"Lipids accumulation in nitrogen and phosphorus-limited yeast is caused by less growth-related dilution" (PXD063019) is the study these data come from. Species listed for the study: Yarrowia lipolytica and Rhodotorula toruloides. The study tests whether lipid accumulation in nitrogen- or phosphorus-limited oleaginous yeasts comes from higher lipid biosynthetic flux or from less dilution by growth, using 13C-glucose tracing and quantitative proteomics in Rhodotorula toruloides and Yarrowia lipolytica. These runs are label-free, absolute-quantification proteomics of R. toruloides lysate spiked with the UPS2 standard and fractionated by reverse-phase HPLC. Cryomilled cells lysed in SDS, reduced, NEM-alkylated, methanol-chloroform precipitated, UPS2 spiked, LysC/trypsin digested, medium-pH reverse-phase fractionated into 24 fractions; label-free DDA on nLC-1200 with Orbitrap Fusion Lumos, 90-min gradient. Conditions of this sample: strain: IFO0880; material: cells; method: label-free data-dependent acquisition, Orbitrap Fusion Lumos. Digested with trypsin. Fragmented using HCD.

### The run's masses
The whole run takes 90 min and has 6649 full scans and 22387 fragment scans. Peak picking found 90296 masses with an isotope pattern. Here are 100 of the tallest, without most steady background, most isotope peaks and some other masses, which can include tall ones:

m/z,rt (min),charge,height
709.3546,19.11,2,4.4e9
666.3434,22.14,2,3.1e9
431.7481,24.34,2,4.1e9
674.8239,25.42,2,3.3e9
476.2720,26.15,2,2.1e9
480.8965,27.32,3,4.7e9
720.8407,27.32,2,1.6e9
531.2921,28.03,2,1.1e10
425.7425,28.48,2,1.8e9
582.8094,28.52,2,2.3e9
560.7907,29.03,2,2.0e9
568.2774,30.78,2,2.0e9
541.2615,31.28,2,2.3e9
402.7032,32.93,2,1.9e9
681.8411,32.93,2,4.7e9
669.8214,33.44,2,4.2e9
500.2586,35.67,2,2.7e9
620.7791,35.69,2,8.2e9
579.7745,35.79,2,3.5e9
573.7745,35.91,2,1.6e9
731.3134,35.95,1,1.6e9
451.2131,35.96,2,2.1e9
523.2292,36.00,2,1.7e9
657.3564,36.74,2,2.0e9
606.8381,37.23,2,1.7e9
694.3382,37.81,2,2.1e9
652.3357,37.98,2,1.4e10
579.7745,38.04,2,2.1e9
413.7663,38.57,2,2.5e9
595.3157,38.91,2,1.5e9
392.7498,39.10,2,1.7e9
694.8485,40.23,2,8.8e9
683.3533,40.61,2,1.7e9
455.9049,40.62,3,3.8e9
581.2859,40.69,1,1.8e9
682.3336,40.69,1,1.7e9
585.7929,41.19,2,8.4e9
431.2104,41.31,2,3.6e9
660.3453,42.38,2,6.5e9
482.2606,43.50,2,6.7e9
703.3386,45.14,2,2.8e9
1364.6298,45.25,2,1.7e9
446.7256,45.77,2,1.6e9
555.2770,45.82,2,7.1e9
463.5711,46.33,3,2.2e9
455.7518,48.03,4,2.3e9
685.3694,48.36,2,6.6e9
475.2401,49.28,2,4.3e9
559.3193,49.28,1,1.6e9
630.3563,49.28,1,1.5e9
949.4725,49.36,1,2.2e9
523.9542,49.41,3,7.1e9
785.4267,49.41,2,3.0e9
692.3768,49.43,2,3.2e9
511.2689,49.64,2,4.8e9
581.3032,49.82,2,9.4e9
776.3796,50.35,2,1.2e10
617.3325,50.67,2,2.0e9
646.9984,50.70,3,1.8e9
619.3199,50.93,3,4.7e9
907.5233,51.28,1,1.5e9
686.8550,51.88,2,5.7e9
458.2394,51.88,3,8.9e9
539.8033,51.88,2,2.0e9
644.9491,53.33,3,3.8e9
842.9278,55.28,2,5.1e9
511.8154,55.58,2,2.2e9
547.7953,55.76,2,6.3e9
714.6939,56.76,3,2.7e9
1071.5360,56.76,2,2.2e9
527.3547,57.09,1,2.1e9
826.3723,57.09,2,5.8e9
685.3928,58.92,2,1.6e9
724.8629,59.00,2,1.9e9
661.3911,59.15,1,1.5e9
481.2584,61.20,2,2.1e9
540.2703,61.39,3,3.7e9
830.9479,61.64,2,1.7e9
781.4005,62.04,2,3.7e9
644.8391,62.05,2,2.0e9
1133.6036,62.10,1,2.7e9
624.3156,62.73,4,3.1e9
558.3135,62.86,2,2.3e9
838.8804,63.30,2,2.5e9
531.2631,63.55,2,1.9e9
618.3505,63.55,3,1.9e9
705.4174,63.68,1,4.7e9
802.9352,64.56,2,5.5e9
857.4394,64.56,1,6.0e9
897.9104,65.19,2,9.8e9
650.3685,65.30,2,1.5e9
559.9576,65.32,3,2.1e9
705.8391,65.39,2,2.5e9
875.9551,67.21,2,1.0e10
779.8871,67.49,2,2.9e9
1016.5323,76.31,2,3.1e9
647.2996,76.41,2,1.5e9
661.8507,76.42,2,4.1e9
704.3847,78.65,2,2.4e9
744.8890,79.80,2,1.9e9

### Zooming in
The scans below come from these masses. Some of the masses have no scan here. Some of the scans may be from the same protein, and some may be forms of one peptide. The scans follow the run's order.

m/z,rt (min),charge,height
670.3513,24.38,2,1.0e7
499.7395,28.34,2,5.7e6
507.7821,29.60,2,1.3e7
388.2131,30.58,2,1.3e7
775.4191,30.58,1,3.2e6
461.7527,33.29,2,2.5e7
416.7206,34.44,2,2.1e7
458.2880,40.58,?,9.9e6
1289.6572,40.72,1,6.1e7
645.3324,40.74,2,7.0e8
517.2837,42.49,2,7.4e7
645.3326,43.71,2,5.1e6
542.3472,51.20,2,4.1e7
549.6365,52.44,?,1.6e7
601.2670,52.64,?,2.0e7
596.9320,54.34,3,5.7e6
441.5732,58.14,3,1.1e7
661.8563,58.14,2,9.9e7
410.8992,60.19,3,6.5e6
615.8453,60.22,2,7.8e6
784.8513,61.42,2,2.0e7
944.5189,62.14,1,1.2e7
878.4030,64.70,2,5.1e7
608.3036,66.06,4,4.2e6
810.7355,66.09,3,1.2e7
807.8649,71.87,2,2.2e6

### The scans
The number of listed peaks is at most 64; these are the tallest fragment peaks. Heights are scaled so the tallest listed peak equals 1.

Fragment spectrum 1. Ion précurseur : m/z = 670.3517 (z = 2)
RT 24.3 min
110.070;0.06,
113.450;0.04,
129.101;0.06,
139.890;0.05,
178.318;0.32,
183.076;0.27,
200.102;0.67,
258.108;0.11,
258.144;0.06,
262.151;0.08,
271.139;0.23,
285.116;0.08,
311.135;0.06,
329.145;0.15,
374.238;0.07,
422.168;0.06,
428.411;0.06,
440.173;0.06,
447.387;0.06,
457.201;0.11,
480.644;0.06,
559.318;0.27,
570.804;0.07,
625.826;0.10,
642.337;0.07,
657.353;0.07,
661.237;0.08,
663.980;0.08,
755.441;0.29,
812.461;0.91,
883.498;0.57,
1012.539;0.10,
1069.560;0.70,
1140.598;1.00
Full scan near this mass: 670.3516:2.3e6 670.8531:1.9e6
Candidate: AQAGEAGPVGQVQK (99%)
From: Transmembrane protein (FGENESH: predicted gene_6.529, A0A0K3CKL0)
Peak labels: 374.238 -> y3, 559.318 -> y5, 755.441 -> y7, 812.461 -> y8, 883.498 -> y9, 1012.539 -> y10, 1069.560 -> y11, 1140.598 -> y12, 570.804 -> y12^2+, 200.102 -> b2, 271.139 -> b3, 457.201 -> b5, 129.101 -> y1-H2O, 258.144 -> y2-NH3, 625.826 -> y13-H2O^2+, 183.076 -> b2-NH3, 311.135 -> b4-NH3, 440.173 -> b5-NH3, 258.108 -> int. AGE, 329.145 -> int. AGEA

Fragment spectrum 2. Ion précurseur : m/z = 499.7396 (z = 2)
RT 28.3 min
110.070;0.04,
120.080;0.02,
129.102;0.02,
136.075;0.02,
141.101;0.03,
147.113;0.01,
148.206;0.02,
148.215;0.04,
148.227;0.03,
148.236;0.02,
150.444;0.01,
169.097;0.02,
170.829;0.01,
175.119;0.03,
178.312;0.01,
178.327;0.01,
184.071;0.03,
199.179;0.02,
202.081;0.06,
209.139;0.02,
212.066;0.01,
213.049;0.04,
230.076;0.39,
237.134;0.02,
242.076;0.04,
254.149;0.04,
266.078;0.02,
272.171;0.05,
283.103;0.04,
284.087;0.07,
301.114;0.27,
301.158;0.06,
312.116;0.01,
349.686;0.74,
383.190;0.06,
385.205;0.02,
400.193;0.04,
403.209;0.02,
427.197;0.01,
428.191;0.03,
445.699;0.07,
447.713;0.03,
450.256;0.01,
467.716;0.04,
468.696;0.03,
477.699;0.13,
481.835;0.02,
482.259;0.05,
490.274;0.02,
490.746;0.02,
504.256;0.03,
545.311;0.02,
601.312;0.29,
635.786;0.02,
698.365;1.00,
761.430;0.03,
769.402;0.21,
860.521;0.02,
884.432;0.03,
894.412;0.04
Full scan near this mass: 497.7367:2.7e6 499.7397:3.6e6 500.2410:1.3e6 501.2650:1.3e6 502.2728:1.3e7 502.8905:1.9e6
Candidate: NDAPPTMPR (99%)
From: Peptide hydrolase (FGENESH: predicted gene_2.477, A0A0K3C9W7)
Peak labels: 175.119 -> y1, 272.171 -> y2, 403.209 -> y3, 504.256 -> y4, 601.312 -> y5, 301.158 -> y5^2+, 698.365 -> y6, 349.686 -> y6^2+, 769.402 -> y7, 385.205 -> y7^2+, 884.432 -> y8, 230.076 -> b2, 301.114 -> b3, 212.066 -> b2-H2O, 213.049 -> b2-NH3, 283.103 -> b3-H2O, 284.087 -> b3-NH3, 202.081 -> a2, 141.101 -> int. AP-CO, 169.097 -> int. AP, 427.197 -> int. PPTM

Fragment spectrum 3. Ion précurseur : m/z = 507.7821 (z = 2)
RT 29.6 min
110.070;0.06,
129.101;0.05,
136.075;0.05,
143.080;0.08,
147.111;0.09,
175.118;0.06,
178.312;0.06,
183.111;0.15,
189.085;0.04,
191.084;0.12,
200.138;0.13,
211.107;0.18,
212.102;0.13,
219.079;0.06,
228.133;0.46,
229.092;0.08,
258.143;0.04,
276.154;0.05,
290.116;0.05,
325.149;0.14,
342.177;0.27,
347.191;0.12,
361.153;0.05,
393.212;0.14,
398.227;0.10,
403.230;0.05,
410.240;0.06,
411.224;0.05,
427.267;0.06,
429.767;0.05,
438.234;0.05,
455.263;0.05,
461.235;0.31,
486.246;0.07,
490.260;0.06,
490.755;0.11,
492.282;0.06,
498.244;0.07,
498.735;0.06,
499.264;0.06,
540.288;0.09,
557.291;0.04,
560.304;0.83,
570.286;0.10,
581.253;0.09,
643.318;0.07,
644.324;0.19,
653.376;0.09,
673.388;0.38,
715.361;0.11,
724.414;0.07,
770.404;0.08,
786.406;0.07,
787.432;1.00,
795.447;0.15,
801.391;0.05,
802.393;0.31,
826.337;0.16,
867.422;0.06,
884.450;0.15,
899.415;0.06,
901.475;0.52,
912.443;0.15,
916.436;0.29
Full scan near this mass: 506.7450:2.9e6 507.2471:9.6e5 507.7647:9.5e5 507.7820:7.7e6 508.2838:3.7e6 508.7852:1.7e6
Candidate: LNNIVNAEK (99%)
From: RHTO0S06e05842g1_1 (FGENESH: predicted gene_3.416, A0A061AX20)
Peak labels: 147.111 -> y1, 276.154 -> y2, 347.191 -> y3, 461.235 -> y4, 560.304 -> y5, 673.388 -> y6, 787.432 -> y7, 901.475 -> y8, 228.133 -> b2, 342.177 -> b3, 455.263 -> b4, 129.101 -> y1-H2O, 258.143 -> y2-H2O, 770.404 -> y7-NH3, 884.450 -> y8-NH3, 211.107 -> b2-NH3, 325.149 -> b3-NH3, 438.234 -> b4-NH3, 200.138 -> a2, 427.267 -> a4, 499.264 -> p-NH3^2+, 229.092 -> int. NN

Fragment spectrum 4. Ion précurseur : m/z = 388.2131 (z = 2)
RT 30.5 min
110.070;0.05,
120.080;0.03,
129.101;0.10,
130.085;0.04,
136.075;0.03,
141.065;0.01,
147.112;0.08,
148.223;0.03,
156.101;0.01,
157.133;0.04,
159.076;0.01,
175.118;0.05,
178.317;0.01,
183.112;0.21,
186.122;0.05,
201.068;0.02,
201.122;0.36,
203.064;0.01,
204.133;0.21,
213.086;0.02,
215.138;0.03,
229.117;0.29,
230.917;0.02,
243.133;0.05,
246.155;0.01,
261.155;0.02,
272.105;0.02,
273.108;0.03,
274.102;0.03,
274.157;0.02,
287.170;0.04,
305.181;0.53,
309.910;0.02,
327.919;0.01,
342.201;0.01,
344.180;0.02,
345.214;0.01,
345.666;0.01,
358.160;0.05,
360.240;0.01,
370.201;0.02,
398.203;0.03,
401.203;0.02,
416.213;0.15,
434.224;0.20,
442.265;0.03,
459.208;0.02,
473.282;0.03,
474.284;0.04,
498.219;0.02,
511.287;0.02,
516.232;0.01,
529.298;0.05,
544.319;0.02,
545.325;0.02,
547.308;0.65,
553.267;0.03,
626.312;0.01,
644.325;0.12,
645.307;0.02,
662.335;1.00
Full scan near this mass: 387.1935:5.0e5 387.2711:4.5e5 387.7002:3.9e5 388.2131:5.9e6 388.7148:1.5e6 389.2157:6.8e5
Candidate: LDLETGK (99%)
From: BY PROTMAP: gi|472584437|gb|EMS22031.1| vacuolar import and degradation protein [Rhodosporidium toruloides NP11] (FGENESH: predicted gene_17.169, A0A0K3CSF1)
Peak labels: 147.112 -> y1, 204.133 -> y2, 305.181 -> y3, 434.224 -> y4, 547.308 -> y5, 274.157 -> y5^2+, 662.335 -> y6, 229.117 -> b2, 342.201 -> b3, 129.101 -> y1-H2O, 130.085 -> y1-NH3, 186.122 -> y2-H2O, 287.170 -> y3-H2O, 416.213 -> y4-H2O, 529.298 -> y5-H2O, 644.325 -> y6-H2O, 645.307 -> y6-NH3, 201.122 -> a2, 141.065 -> int. TG-H2O, 159.076 -> int. TG, 215.138 -> int. LE-CO, 243.133 -> int. LE, 344.180 -> int. LET, 358.160 -> int. DLE, 401.203 -> int. LETG, 459.208 -> int. DLET

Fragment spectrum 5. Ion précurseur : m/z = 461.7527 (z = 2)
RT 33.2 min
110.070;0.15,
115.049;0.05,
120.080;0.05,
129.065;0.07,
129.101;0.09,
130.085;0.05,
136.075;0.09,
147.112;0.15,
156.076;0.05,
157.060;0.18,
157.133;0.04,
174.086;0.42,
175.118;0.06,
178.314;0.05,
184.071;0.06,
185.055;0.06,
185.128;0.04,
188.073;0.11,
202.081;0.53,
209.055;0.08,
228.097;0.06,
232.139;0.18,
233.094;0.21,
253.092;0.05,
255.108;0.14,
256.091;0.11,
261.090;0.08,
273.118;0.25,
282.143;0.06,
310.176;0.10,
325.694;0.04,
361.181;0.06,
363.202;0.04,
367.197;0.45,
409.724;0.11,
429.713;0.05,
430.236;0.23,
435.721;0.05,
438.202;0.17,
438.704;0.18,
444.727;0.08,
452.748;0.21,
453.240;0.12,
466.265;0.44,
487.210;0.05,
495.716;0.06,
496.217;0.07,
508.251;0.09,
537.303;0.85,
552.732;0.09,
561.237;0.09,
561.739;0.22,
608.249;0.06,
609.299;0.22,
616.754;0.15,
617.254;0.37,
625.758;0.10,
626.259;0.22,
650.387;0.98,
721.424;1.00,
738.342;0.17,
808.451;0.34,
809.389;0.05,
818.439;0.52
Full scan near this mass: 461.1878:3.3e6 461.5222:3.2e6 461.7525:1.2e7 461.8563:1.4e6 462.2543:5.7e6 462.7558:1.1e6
Candidate: NSALAVGYK (99%)
From: BY PROTMAP: gi|472584437|gb|EMS22031.1| vacuolar import and degradation protein [Rhodosporidium toruloides NP11] (FGENESH: predicted gene_17.169, A0A0K3CSF1)
Peak labels: 147.112 -> y1, 310.176 -> y2, 367.197 -> y3, 466.265 -> y4, 537.303 -> y5, 650.387 -> y6, 325.694 -> y6^2+, 721.424 -> y7, 808.451 -> y8, 202.081 -> b2, 273.118 -> b3, 129.101 -> y1-H2O, 130.085 -> y1-NH3, 184.071 -> b2-H2O, 185.055 -> b2-NH3, 255.108 -> b3-H2O, 256.091 -> b3-NH3, 174.086 -> a2, 452.748 -> p-H2O^2+, 453.240 -> p-NH3^2+, 157.133 -> int. AL-CO, 185.128 -> int. AL, 136.075 -> immonium Y
Likely also present: MEMDHETFEGR (3+), giving 175.118 -> y1, 232.139 -> y2, 261.090 -> b2, 361.181 -> y3, 508.251 -> y4, 609.299 -> y5, 738.342 -> y6

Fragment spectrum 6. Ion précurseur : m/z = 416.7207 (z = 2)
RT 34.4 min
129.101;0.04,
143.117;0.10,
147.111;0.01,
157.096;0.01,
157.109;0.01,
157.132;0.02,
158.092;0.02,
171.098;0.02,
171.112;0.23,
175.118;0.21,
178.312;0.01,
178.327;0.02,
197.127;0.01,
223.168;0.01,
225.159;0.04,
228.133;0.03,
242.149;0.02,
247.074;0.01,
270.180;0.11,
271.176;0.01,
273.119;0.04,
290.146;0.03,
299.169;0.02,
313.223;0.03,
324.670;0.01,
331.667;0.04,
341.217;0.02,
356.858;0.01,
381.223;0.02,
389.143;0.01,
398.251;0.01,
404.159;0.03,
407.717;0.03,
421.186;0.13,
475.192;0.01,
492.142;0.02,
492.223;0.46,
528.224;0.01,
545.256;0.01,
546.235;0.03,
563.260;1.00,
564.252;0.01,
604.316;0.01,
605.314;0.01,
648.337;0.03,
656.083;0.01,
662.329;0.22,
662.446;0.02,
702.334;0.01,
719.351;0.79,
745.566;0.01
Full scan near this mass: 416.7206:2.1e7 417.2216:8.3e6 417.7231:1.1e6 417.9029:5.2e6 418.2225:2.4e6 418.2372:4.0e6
Candidate: LGVAAMDR (99%)
From: Inositol hexakisphosphate and diphosphoinositol-pentakisphosphate kinase (AAT19DRAFT_10341, A0A2T0A0H9)
Peak labels: 175.118 -> y1, 290.146 -> y2, 421.186 -> y3, 492.223 -> y4, 563.260 -> y5, 662.329 -> y6, 331.667 -> y6^2+, 719.351 -> y7, 171.112 -> b2, 270.180 -> b3, 341.217 -> b4, 157.109 -> y1-H2O, 158.092 -> y1-NH3, 273.119 -> y2-NH3, 404.159 -> y3-NH3, 475.192 -> y4-NH3, 546.235 -> y5-NH3, 143.117 -> a2, 313.223 -> a4, 407.717 -> p-H2O^2+, 129.101 -> int. GV-CO, 157.096 -> int. GV, 228.133 -> int. GVA, 242.149 -> int. VAA, 247.074 -> int. MD, 299.169 -> int. GVAA

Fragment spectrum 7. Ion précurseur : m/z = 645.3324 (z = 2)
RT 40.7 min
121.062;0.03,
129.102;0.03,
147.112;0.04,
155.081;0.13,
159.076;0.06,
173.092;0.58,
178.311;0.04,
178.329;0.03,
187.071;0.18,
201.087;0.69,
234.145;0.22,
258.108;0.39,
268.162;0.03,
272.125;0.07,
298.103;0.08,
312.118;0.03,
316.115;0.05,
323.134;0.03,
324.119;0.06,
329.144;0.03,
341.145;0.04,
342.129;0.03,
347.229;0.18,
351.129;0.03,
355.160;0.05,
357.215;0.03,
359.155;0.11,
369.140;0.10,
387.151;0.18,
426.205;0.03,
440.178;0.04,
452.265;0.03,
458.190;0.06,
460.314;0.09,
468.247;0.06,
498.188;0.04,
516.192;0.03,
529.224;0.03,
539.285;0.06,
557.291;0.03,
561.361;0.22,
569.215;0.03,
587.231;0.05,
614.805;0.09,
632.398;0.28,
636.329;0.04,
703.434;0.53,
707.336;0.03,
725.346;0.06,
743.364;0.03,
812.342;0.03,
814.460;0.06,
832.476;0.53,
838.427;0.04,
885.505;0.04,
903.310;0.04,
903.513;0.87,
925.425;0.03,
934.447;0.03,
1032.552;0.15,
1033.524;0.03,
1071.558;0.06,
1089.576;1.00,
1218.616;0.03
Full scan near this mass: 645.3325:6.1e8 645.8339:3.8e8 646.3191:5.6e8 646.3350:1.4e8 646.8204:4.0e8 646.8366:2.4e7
Candidate: AEGEAEAATIISK (99%)
From: Prohibitin (Rt10032_c11g4493, A0A511KKS8)
Peak labels: 147.112 -> y1, 234.145 -> y2, 347.229 -> y3, 460.314 -> y4, 561.361 -> y5, 632.398 -> y6, 703.434 -> y7, 832.476 -> y8, 903.513 -> y9, 452.265 -> y9^2+, 1032.552 -> y10, 1089.576 -> y11, 1218.616 -> y12, 201.087 -> b2, 258.108 -> b3, 387.151 -> b4, 458.190 -> b5, 587.231 -> b6, 129.102 -> y1-H2O, 814.460 -> y8-H2O, 885.505 -> y9-H2O, 1071.558 -> y11-H2O, 369.140 -> b4-H2O, 440.178 -> b5-H2O, 569.215 -> b6-H2O, 812.342 -> b9-H2O, 925.425 -> b10-H2O, 173.092 -> a2, 359.155 -> a4, 636.329 -> p-H2O^2+, 159.076 -> int. EG-CO, 187.071 -> int. EG, 272.125 -> int. AEA, 298.103 -> int. EGE-H2O, 316.115 -> int. EGE, 357.215 -> int. AATI

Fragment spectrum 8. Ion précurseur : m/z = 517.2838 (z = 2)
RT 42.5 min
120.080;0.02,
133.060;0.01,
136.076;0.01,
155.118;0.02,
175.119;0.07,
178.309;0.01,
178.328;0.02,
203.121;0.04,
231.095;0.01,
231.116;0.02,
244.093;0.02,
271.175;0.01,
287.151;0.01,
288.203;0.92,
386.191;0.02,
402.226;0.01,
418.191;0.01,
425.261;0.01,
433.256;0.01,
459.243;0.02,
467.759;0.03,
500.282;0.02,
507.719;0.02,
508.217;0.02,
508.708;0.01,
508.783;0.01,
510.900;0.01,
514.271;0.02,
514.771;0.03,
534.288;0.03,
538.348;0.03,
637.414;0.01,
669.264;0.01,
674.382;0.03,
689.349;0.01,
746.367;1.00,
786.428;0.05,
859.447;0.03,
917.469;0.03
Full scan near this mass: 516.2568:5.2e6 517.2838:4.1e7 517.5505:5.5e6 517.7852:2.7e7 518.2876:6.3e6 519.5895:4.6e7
Candidate: VMFRPDIR (60%)
From: Prohibitin (Rt10032_c11g4493, A0A511KKS8), if the peptide is right
Peak labels: 175.119 -> y1, 288.203 -> y2, 500.282 -> y4, 402.226 -> y6^2+, 231.116 -> b2, 534.288 -> b4, 746.367 -> b6, 859.447 -> b7, 271.175 -> y2-NH3, 786.428 -> y6-NH3, 917.469 -> y7-NH3, 203.121 -> a2, 120.080 -> immonium F

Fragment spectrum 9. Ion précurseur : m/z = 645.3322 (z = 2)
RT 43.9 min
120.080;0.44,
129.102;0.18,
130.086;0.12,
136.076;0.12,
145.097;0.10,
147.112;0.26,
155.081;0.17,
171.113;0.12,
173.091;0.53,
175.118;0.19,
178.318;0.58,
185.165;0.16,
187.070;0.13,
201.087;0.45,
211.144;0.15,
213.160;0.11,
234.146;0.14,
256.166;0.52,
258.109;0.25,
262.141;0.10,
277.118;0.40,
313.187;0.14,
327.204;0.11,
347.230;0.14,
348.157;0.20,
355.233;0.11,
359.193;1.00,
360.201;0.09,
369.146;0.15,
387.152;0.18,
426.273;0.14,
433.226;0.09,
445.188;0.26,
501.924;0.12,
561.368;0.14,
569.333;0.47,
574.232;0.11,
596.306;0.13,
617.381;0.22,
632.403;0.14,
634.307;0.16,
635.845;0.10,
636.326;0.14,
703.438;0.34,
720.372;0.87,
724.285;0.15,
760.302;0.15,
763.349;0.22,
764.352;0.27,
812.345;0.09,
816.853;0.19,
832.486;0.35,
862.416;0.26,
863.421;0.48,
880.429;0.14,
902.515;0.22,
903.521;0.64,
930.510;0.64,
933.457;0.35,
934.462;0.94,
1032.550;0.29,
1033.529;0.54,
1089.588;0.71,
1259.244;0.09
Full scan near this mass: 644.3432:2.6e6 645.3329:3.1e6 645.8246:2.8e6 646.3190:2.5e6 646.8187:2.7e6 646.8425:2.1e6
Same precursor as scan 7, but 3 min later. Recurring here: scan 7's y3, y5, y6, y7, y8, y9, y10 and y11.
Candidate: AEGEAEAATIISK (99%)
From: Prohibitin (Rt10032_c11g4493, A0A511KKS8)
Peak labels: 147.112 -> y1, 234.146 -> y2, 347.230 -> y3, 561.368 -> y5, 632.403 -> y6, 703.438 -> y7, 832.486 -> y8, 903.521 -> y9, 1032.550 -> y10, 1089.588 -> y11, 201.087 -> b2, 258.109 -> b3, 387.152 -> b4, 129.102 -> y1-H2O, 130.086 -> y1-NH3, 369.146 -> b4-H2O, 812.345 -> b9-H2O, 173.091 -> a2, 636.326 -> p-H2O^2+
Likely also present: RTFVTDPIPDK (2+), giving 262.141 -> y2, 359.193 -> y3, 569.333 -> y5, 720.372 -> b6, 930.510 -> b8

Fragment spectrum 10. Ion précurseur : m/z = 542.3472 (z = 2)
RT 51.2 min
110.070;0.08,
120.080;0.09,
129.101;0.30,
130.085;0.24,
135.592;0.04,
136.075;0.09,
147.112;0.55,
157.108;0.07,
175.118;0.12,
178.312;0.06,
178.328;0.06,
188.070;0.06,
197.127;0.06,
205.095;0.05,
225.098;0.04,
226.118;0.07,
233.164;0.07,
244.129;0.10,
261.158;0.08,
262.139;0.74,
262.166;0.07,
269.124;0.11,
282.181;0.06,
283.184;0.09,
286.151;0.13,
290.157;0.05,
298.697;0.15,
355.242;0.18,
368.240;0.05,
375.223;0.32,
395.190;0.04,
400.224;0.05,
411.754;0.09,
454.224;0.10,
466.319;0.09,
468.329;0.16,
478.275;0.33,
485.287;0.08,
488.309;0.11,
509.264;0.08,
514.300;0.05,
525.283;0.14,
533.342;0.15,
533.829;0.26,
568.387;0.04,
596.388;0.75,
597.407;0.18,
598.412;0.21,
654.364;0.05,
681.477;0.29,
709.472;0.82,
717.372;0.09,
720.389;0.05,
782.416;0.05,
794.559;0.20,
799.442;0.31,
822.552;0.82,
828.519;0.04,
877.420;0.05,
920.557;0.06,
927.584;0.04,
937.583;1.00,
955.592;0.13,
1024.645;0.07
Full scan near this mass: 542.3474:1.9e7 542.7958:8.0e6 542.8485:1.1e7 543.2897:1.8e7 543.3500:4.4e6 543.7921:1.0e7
Candidate: RVVLQILDK (99%)
From: Inositol hexakisphosphate and diphosphoinositol-pentakisphosphate kinase (AAT19DRAFT_10341, A0A2T0A0H9)
Peak labels: 147.112 -> y1, 262.139 -> y2, 375.223 -> y3, 488.309 -> y4, 828.519 -> y7, 927.584 -> y8, 355.242 -> b3, 468.329 -> b4, 596.388 -> b5, 298.697 -> b5^2+, 709.472 -> b6, 822.552 -> b7, 937.583 -> b8, 129.101 -> y1-H2O, 130.085 -> y1-NH3, 244.129 -> y2-H2O, 920.557 -> b8-NH3, 681.477 -> a6, 794.559 -> a7, 533.342 -> p-H2O^2+, 533.829 -> p-NH3^2+

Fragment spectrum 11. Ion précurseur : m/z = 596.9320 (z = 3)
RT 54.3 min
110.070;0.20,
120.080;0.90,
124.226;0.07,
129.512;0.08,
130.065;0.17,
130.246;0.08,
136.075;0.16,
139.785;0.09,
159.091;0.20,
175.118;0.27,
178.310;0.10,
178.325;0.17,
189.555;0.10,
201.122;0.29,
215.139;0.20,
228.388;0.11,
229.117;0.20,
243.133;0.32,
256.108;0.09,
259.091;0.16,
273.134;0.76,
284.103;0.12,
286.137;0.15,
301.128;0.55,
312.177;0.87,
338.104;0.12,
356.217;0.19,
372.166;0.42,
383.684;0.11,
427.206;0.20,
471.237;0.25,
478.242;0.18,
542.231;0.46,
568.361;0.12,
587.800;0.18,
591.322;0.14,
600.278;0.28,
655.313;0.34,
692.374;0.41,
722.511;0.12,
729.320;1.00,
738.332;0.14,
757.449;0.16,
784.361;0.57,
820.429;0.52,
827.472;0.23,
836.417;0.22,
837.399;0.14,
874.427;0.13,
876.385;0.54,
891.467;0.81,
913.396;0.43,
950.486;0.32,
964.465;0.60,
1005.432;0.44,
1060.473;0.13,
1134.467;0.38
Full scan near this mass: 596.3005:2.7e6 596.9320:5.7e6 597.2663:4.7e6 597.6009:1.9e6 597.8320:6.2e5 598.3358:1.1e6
Candidate: HGYIEEFEEIDDHR (98%)
From: RHTO0S06e05842g1_1 (FGENESH: predicted gene_3.416, A0A061AX20)
Peak labels: 175.118 -> y1, 312.177 -> y2, 427.206 -> y3, 542.231 -> y4, 655.313 -> y5, 784.361 -> y6, 913.396 -> y7, 1060.473 -> y8, 471.237 -> b4, 600.278 -> b5, 729.320 -> b6, 876.385 -> b7, 1005.432 -> b8, 1134.467 -> b9, 383.684 -> y6-H2O^2+, 201.122 -> int. ID-CO, 215.139 -> int. IE-CO, 229.117 -> int. ID, 243.133 -> int. IE, 259.091 -> int. EE, 110.070 -> immonium H, 120.080 -> immonium F, 136.075 -> immonium Y

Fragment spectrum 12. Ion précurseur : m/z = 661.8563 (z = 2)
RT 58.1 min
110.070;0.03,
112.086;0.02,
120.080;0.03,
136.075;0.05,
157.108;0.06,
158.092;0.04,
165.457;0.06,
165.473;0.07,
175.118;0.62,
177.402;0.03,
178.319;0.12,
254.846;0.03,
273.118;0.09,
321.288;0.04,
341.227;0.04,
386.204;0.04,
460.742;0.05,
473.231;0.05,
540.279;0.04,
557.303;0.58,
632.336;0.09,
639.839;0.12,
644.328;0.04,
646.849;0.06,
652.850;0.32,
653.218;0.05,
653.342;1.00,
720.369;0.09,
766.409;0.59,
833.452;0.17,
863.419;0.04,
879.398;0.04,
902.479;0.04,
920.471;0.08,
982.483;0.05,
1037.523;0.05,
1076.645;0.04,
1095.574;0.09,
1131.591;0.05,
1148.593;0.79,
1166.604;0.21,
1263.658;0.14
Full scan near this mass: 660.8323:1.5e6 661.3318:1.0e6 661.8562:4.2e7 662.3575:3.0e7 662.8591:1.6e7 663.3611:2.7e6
Candidate: RALTDYISLDR (99%)
From: Inositol hexakisphosphate and diphosphoinositol-pentakisphosphate kinase (AAT19DRAFT_10341, A0A2T0A0H9)
Peak labels: 175.118 -> y1, 766.409 -> y6, 982.483 -> y8, 1095.574 -> y9, 1166.604 -> y10, 341.227 -> b3, 557.303 -> b5, 720.369 -> b6, 833.452 -> b7, 920.471 -> b8, 460.742 -> b8^2+, 1148.593 -> b10, 157.108 -> y1-H2O, 158.092 -> y1-NH3, 273.118 -> y2-NH3, 386.204 -> y3-NH3, 473.231 -> y4-NH3, 863.419 -> y7-H2O, 540.279 -> b5-NH3, 902.479 -> b8-H2O, 652.850 -> p-H2O^2+, 653.342 -> p-NH3^2+, 112.086 -> immonium R-NH3, 136.075 -> immonium Y

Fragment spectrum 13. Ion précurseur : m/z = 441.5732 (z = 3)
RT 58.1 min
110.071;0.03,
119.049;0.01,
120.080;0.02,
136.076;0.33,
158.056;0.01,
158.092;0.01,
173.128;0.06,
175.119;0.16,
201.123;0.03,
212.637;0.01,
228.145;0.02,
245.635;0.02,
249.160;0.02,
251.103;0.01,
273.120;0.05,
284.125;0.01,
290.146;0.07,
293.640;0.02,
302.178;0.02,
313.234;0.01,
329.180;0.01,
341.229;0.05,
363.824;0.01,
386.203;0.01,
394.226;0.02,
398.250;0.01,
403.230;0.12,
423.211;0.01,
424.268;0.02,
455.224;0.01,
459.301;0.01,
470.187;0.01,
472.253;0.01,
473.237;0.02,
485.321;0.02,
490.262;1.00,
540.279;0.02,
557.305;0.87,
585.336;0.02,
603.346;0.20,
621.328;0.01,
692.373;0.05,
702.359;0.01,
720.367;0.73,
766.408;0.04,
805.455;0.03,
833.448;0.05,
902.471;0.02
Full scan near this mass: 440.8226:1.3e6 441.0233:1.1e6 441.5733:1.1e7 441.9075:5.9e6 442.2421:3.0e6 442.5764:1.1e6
The same neutral mass as scan 12, in a different charge state and at about the same time. Recurring here: that scan's b3, b5, b6, b7, y1 and y6.
Candidate: RALTDYISLDR (99%)
From: Inositol hexakisphosphate and diphosphoinositol-pentakisphosphate kinase (AAT19DRAFT_10341, A0A2T0A0H9)
Peak labels: 175.119 -> y1, 290.146 -> y2, 403.230 -> y3, 490.262 -> y4, 245.635 -> y4^2+, 603.346 -> y5, 302.178 -> y5^2+, 766.408 -> y6, 228.145 -> b2, 341.229 -> b3, 557.305 -> b5, 720.367 -> b6, 833.448 -> b7, 158.092 -> y1-NH3, 273.120 -> y2-NH3, 386.203 -> y3-NH3, 472.253 -> y4-H2O, 473.237 -> y4-NH3, 585.336 -> y5-H2O, 424.268 -> b4-H2O, 212.637 -> b4-H2O^2+, 540.279 -> b5-NH3, 702.359 -> b6-H2O, 902.471 -> b8-H2O, 313.234 -> a3, 692.373 -> a6, 805.455 -> a7, 173.128 -> int. IS-CO, 201.123 -> int. IS, 136.076 -> immonium Y

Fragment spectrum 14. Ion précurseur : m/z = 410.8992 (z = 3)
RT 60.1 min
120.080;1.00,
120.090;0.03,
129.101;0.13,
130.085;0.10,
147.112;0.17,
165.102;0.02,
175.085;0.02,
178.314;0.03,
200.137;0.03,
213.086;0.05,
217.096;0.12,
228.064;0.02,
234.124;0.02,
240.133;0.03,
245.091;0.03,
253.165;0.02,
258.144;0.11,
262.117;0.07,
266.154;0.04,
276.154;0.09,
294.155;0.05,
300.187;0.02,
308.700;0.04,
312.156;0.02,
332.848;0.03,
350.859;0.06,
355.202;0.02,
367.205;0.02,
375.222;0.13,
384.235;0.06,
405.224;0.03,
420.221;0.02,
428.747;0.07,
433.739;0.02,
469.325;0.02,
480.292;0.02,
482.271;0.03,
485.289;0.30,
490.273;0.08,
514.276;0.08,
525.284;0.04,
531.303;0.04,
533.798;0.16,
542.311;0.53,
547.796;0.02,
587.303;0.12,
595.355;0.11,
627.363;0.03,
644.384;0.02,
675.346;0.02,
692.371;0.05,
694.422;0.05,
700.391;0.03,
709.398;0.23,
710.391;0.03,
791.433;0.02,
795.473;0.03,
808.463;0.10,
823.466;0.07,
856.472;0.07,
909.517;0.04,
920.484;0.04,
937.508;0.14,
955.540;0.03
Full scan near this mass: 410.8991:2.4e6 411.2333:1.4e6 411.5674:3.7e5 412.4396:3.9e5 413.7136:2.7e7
Candidate: FNIRLPDVEK (99%)
From: RHTO0S06e05842g1_1 (FGENESH: predicted gene_3.416, A0A061AX20)
Peak labels: 147.112 -> y1, 276.154 -> y2, 375.222 -> y3, 587.303 -> y5, 294.155 -> y5^2+, 700.391 -> y6, 428.747 -> y7^2+, 485.289 -> y8^2+, 542.311 -> y9^2+, 262.117 -> b2, 531.303 -> b4, 266.154 -> b4^2+, 644.384 -> b5, 856.472 -> b7, 955.540 -> b8, 129.101 -> y1-H2O, 130.085 -> y1-NH3, 258.144 -> y2-H2O, 245.091 -> b2-NH3, 514.276 -> b4-NH3, 627.363 -> b5-NH3, 420.221 -> b7-NH3^2+, 937.508 -> b8-H2O, 234.124 -> a2, 405.224 -> p-NH3^3+, 213.086 -> int. PD, 312.156 -> int. PDV, 384.235 -> int. NIR, 482.271 -> int. RLPD, 120.080 -> immonium F

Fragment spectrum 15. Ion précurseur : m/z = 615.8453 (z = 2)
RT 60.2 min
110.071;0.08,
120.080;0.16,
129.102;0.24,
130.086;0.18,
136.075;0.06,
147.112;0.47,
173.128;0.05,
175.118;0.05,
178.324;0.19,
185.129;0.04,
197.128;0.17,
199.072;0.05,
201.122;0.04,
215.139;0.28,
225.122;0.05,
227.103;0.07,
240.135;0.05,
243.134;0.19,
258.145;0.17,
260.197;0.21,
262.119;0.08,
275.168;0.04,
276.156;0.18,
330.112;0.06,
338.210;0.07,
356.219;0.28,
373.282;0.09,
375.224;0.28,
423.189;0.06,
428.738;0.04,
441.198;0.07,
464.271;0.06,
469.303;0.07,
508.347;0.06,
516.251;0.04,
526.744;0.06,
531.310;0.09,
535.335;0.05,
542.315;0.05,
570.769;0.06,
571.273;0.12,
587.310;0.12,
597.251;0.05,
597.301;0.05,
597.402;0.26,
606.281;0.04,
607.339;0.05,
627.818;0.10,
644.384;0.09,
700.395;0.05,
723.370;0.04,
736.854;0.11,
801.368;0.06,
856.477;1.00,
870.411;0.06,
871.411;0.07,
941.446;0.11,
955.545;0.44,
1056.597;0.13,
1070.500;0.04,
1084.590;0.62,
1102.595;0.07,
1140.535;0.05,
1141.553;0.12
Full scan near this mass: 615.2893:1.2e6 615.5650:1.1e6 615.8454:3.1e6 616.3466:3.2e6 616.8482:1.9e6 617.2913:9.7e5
The same neutral mass as scan 14, at another charge and at about the same time. Shared peaks include that scan's b7, b8, y1, y2, y3, y5, y6 and y9^2+.
Candidate: FNIRLPDVEK (99%)
From: RHTO0S06e05842g1_1 (FGENESH: predicted gene_3.416, A0A061AX20)
Peak labels: 147.112 -> y1, 276.156 -> y2, 375.224 -> y3, 587.310 -> y5, 700.395 -> y6, 542.315 -> y9^2+, 262.119 -> b2, 531.310 -> b4, 644.384 -> b5, 856.477 -> b7, 428.738 -> b7^2+, 955.545 -> b8, 1084.590 -> b9, 129.102 -> y1-H2O, 130.086 -> y1-NH3, 258.145 -> y2-H2O, 1056.597 -> a9, 607.339 -> p-NH3^2+, 441.198 -> int. PDVE, 120.080 -> immonium F

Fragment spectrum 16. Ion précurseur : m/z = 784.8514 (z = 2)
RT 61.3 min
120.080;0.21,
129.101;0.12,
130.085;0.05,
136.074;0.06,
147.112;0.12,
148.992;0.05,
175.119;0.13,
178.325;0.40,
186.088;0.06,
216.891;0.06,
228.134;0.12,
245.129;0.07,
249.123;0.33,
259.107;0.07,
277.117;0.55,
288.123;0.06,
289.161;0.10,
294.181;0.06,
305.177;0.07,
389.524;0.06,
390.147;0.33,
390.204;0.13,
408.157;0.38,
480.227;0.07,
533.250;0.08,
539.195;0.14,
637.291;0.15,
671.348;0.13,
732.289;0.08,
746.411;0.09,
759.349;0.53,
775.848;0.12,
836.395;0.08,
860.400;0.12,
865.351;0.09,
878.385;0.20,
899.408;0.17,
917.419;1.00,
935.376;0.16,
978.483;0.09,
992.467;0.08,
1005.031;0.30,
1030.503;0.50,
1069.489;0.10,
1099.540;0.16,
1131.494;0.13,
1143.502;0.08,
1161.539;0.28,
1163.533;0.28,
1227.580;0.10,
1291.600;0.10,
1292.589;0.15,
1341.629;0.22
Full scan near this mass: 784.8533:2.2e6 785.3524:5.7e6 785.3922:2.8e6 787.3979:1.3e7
Candidate: EFMMIGTPEGEEAK (99%)
From: RHTO0S04e02146g1_1 (RHTO0S_04e02146g, A0A061ANM3)
Peak labels: 147.112 -> y1, 533.250 -> y5, 759.349 -> y7, 860.400 -> y8, 917.419 -> y9, 1030.503 -> y10, 1161.539 -> y11, 1292.589 -> y12, 277.117 -> b2, 408.157 -> b3, 539.195 -> b4, 129.101 -> y1-H2O, 130.085 -> y1-NH3, 899.408 -> y9-H2O, 259.107 -> b2-H2O, 390.147 -> b3-H2O, 249.123 -> a2, 775.848 -> p-H2O^2+, 245.129 -> int. MI, 120.080 -> immonium F

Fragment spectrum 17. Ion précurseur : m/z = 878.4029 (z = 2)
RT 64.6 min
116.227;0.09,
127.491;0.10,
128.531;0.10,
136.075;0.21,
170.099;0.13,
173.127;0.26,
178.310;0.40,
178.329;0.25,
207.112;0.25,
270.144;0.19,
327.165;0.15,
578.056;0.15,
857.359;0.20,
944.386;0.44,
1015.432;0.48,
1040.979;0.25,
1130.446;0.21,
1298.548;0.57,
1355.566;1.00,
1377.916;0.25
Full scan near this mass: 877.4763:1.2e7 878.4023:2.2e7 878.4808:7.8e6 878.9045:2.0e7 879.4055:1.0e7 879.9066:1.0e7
Candidate: SLSLGPADASGYAC[+125.0477]YR (90%)
From: Uncharacterized protein (AAT19DRAFT_12727, A0A2T0ACH6)
Peak labels: 857.359 -> y6, 944.386 -> y7, 1015.432 -> y8, 1130.446 -> y9, 1298.548 -> y11, 1355.566 -> y12, 270.144 -> b3-H2O, 173.127 -> a2, 136.075 -> immonium Y

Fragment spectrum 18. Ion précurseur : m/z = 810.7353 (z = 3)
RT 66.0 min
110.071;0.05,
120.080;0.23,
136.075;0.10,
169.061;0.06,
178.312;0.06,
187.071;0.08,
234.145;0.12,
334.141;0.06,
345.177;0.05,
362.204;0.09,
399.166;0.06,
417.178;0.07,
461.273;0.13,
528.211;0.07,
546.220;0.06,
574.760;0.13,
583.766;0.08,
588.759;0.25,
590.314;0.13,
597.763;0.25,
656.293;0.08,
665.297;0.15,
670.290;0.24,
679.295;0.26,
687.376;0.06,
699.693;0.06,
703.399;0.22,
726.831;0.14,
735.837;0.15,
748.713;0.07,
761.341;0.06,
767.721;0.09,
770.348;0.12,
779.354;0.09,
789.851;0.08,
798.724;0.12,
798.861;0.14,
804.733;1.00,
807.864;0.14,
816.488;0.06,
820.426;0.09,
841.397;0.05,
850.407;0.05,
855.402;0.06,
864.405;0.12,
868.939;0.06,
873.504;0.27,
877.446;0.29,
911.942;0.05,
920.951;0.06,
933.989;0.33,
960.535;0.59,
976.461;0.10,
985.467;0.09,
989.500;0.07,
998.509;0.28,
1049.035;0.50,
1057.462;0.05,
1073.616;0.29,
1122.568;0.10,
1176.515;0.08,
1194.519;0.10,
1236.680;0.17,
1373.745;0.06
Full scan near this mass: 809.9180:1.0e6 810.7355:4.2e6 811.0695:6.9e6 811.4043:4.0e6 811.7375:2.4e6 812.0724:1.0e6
Candidate: EGFTEINHEHYLSGILEVQSK (99%)
From: 26S proteasome regulatory subunit 6A (RHTO0S_34e00474g, A0A061BK70)
Peak labels: 234.145 -> y2, 362.204 -> y3, 461.273 -> y4, 590.314 -> y5, 703.399 -> y6, 816.488 -> y7, 873.504 -> y8, 960.535 -> y9, 1073.616 -> y10, 1236.680 -> y11, 1373.745 -> y12, 687.376 -> y12^2+, 820.426 -> y14^2+, 877.446 -> y15^2+, 933.989 -> y16^2+, 998.509 -> y17^2+, 1049.035 -> y18^2+, 699.693 -> y18^3+, 1122.568 -> y19^2+, 748.713 -> y19^3+, 767.721 -> y20^3+, 187.071 -> b2, 334.141 -> b3, 1057.462 -> b9, 1194.519 -> b10, 597.763 -> b10^2+, 679.295 -> b11^2+, 735.837 -> b12^2+, 779.354 -> b13^2+, 807.864 -> b14^2+, 864.405 -> b15^2+, 920.951 -> b16^2+, 985.467 -> b17^2+, 345.177 -> y3-NH3, 868.939 -> y15-NH3^2+, 989.500 -> y17-H2O^2+, 169.061 -> b2-H2O, 417.178 -> b4-H2O, 546.220 -> b5-H2O, 1176.515 -> b10-H2O, 588.759 -> b10-H2O^2+, 670.290 -> b11-H2O^2+, 726.831 -> b12-H2O^2+, 770.348 -> b13-H2O^2+, 798.861 -> b14-H2O^2+, 855.402 -> b15-H2O^2+, 911.942 -> b16-H2O^2+, 976.461 -> b17-H2O^2+, 804.733 -> p-H2O^3+, 110.071 -> immonium H, 120.080 -> immonium F, 136.075 -> immonium Y

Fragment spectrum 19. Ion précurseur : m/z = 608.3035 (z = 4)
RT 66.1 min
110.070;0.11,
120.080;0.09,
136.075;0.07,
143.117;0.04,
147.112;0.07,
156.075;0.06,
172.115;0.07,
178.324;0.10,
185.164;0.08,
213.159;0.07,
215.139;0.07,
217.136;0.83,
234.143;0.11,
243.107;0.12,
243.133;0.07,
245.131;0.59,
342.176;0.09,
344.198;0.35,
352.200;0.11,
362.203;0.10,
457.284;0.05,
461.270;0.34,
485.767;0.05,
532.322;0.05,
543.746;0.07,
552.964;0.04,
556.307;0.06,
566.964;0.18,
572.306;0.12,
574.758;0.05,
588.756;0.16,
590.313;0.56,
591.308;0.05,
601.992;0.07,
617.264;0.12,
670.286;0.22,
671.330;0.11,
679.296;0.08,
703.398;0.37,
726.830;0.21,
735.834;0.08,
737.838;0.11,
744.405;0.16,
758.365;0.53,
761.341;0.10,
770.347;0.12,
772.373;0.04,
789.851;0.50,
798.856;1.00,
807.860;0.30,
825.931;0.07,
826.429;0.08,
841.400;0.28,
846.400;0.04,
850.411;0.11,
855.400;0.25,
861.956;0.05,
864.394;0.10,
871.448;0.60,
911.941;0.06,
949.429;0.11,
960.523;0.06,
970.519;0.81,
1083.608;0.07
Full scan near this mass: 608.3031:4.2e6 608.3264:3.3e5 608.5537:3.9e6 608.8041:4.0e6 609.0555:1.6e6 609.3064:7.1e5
The same neutral mass as scan 18, in a different charge state and at about the same time. The peaks in common include that scan's b14^2+, b15^2+, y2, y3, y4, y5, y6 and y9.
Candidate: EGFTEINHEHYLSGILEVQSK (90%)
From: 26S proteasome regulatory subunit 6A (RHTO0S_34e00474g, A0A061BK70)
Peak labels: 147.112 -> y1, 234.143 -> y2, 362.203 -> y3, 461.270 -> y4, 590.313 -> y5, 703.398 -> y6, 352.200 -> y6^2+, 960.523 -> y9, 679.296 -> b11^2+, 735.834 -> b12^2+, 807.860 -> b14^2+, 864.394 -> b15^2+, 344.198 -> y3-H2O, 572.306 -> y5-H2O, 588.756 -> b10-H2O^2+, 670.286 -> b11-H2O^2+, 726.830 -> b12-H2O^2+, 770.347 -> b13-H2O^2+, 798.856 -> b14-H2O^2+, 855.400 -> b15-H2O^2+, 911.941 -> b16-H2O^2+, 215.139 -> int. EI-CO, 243.133 -> int. EI, 110.070 -> immonium H, 120.080 -> immonium F, 136.075 -> immonium Y

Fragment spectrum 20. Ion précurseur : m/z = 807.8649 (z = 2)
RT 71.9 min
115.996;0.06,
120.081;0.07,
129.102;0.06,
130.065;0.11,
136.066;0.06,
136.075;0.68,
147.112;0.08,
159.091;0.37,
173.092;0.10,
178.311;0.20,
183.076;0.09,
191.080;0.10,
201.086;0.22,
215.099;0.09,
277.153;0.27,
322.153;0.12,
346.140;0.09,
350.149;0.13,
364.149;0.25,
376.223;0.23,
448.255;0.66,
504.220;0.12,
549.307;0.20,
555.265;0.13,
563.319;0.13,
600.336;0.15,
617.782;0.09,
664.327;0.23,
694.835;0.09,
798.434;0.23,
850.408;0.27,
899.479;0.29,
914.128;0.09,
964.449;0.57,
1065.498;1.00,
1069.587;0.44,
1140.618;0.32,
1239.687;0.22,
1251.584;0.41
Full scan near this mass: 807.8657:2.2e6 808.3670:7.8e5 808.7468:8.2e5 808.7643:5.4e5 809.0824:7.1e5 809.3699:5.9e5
Candidate: EAYWTNWDTPGFK (99%)
From: Histone acetyltransferase type B catalytic subunit (FGENESH: predicted gene_7.221, A0A0K3CHL3)
Peak labels: 147.112 -> y1, 448.255 -> y4, 549.307 -> y5, 664.327 -> y6, 850.408 -> y7, 964.449 -> y8, 1065.498 -> y9, 1251.584 -> y10, 201.086 -> b2, 364.149 -> b3, 129.102 -> y1-H2O, 277.153 -> y2-NH3, 617.782 -> y10-NH3^2+, 183.076 -> b2-H2O, 346.140 -> b3-H2O, 173.092 -> a2, 322.153 -> int. YW-CO, 350.149 -> int. YW, 120.081 -> immonium F, 136.075 -> immonium Y, 159.091 -> immonium W

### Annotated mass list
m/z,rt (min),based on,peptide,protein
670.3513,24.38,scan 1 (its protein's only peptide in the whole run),AQAGEAGPVGQVQK,Transmembrane protein (A0A0K3CKL0) (rests on one peptide)
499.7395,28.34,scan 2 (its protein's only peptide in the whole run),NDAPPTMPR,Peptide hydrolase (A0A0K3C9W7) (rests on one peptide)
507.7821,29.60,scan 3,LNNIVNAEK,RHTO0S06e05842g1_1 (A0A061AX20)
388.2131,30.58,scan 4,LDLETGK,BY PROTMAP: gi|472584437|gb|EMS22031.1| vacuolar import and degradation protein [Rhodosporidium toruloides NP11] (A0A0K3CSF1)
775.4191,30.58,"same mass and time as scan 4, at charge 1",LDLETGK,BY PROTMAP: gi|472584437|gb|EMS22031.1| vacuolar import and degradation protein [Rhodosporidium toruloides NP11] (A0A0K3CSF1)
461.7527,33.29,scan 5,NSALAVGYK,BY PROTMAP: gi|472584437|gb|EMS22031.1| vacuolar import and degradation protein [Rhodosporidium toruloides NP11] (A0A0K3CSF1)
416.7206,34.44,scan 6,LGVAAMDR,Inositol hexakisphosphate and diphosphoinositol-pentakisphosphate kinase (A0A2T0A0H9)
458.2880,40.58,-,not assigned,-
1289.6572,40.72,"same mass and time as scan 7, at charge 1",AEGEAEAATIISK,Prohibitin (A0A511KKS8)
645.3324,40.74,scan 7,AEGEAEAATIISK,Prohibitin (A0A511KKS8)
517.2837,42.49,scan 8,VMFRPDIR (uncertain),"Prohibitin (A0A511KKS8), if the peptide is right"
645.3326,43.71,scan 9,AEGEAEAATIISK,Prohibitin (A0A511KKS8)
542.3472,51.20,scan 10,RVVLQILDK,Inositol hexakisphosphate and diphosphoinositol-pentakisphosphate kinase (A0A2T0A0H9)
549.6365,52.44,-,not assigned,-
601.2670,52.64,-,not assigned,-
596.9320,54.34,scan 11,HGYIEEFEEIDDHR,RHTO0S06e05842g1_1 (A0A061AX20)
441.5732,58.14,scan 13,RALTDYISLDR,Inositol hexakisphosphate and diphosphoinositol-pentakisphosphate kinase (A0A2T0A0H9)
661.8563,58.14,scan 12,RALTDYISLDR,Inositol hexakisphosphate and diphosphoinositol-pentakisphosphate kinase (A0A2T0A0H9)
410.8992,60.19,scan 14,FNIRLPDVEK,RHTO0S06e05842g1_1 (A0A061AX20)
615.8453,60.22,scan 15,FNIRLPDVEK,RHTO0S06e05842g1_1 (A0A061AX20)
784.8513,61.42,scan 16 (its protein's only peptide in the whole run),EFMMIGTPEGEEAK,RHTO0S04e02146g1_1 (A0A061ANM3) (rests on one peptide)
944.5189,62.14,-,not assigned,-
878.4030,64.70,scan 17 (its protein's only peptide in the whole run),SLSLGPADASGYAC[+125.0477]YR,Uncharacterized protein (A0A2T0ACH6) (rests on one peptide)
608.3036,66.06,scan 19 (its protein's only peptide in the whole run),EGFTEINHEHYLSGILEVQSK,26S proteasome regulatory subunit 6A (A0A061BK70) (rests on one peptide)
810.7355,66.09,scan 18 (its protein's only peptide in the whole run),EGFTEINHEHYLSGILEVQSK,26S proteasome regulatory subunit 6A (A0A061BK70) (rests on one peptide)
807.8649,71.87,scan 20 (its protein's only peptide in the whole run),EAYWTNWDTPGFK,Histone acetyltransferase type B catalytic subunit (A0A0K3CHL3) (rests on one peptide)

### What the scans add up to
- Scans 3, 11, 14 and 15: 3 peptides of RHTO0S06e05842g1_1 (FGENESH: predicted gene_3.416, A0A061AX20). These scans cover residues 10-18, 43-56 and 78-87 of its 129 residues.
- Scans 4 and 5: 2 peptides of BY PROTMAP: gi|472584437|gb|EMS22031.1| vacuolar import and degradation protein [Rhodosporidium toruloides NP11] (FGENESH: predicted gene_17.169, A0A0K3CSF1). These scans cover residues 566-574 and 644-650 of its 927 residues.
- Scans 6, 10, 12 and 13: 3 peptides of Inositol hexakisphosphate and diphosphoinositol-pentakisphosphate kinase (AAT19DRAFT_10341, A0A2T0A0H9). These scans cover residues 20-27, 109-117 and 875-885 of its 952 residues.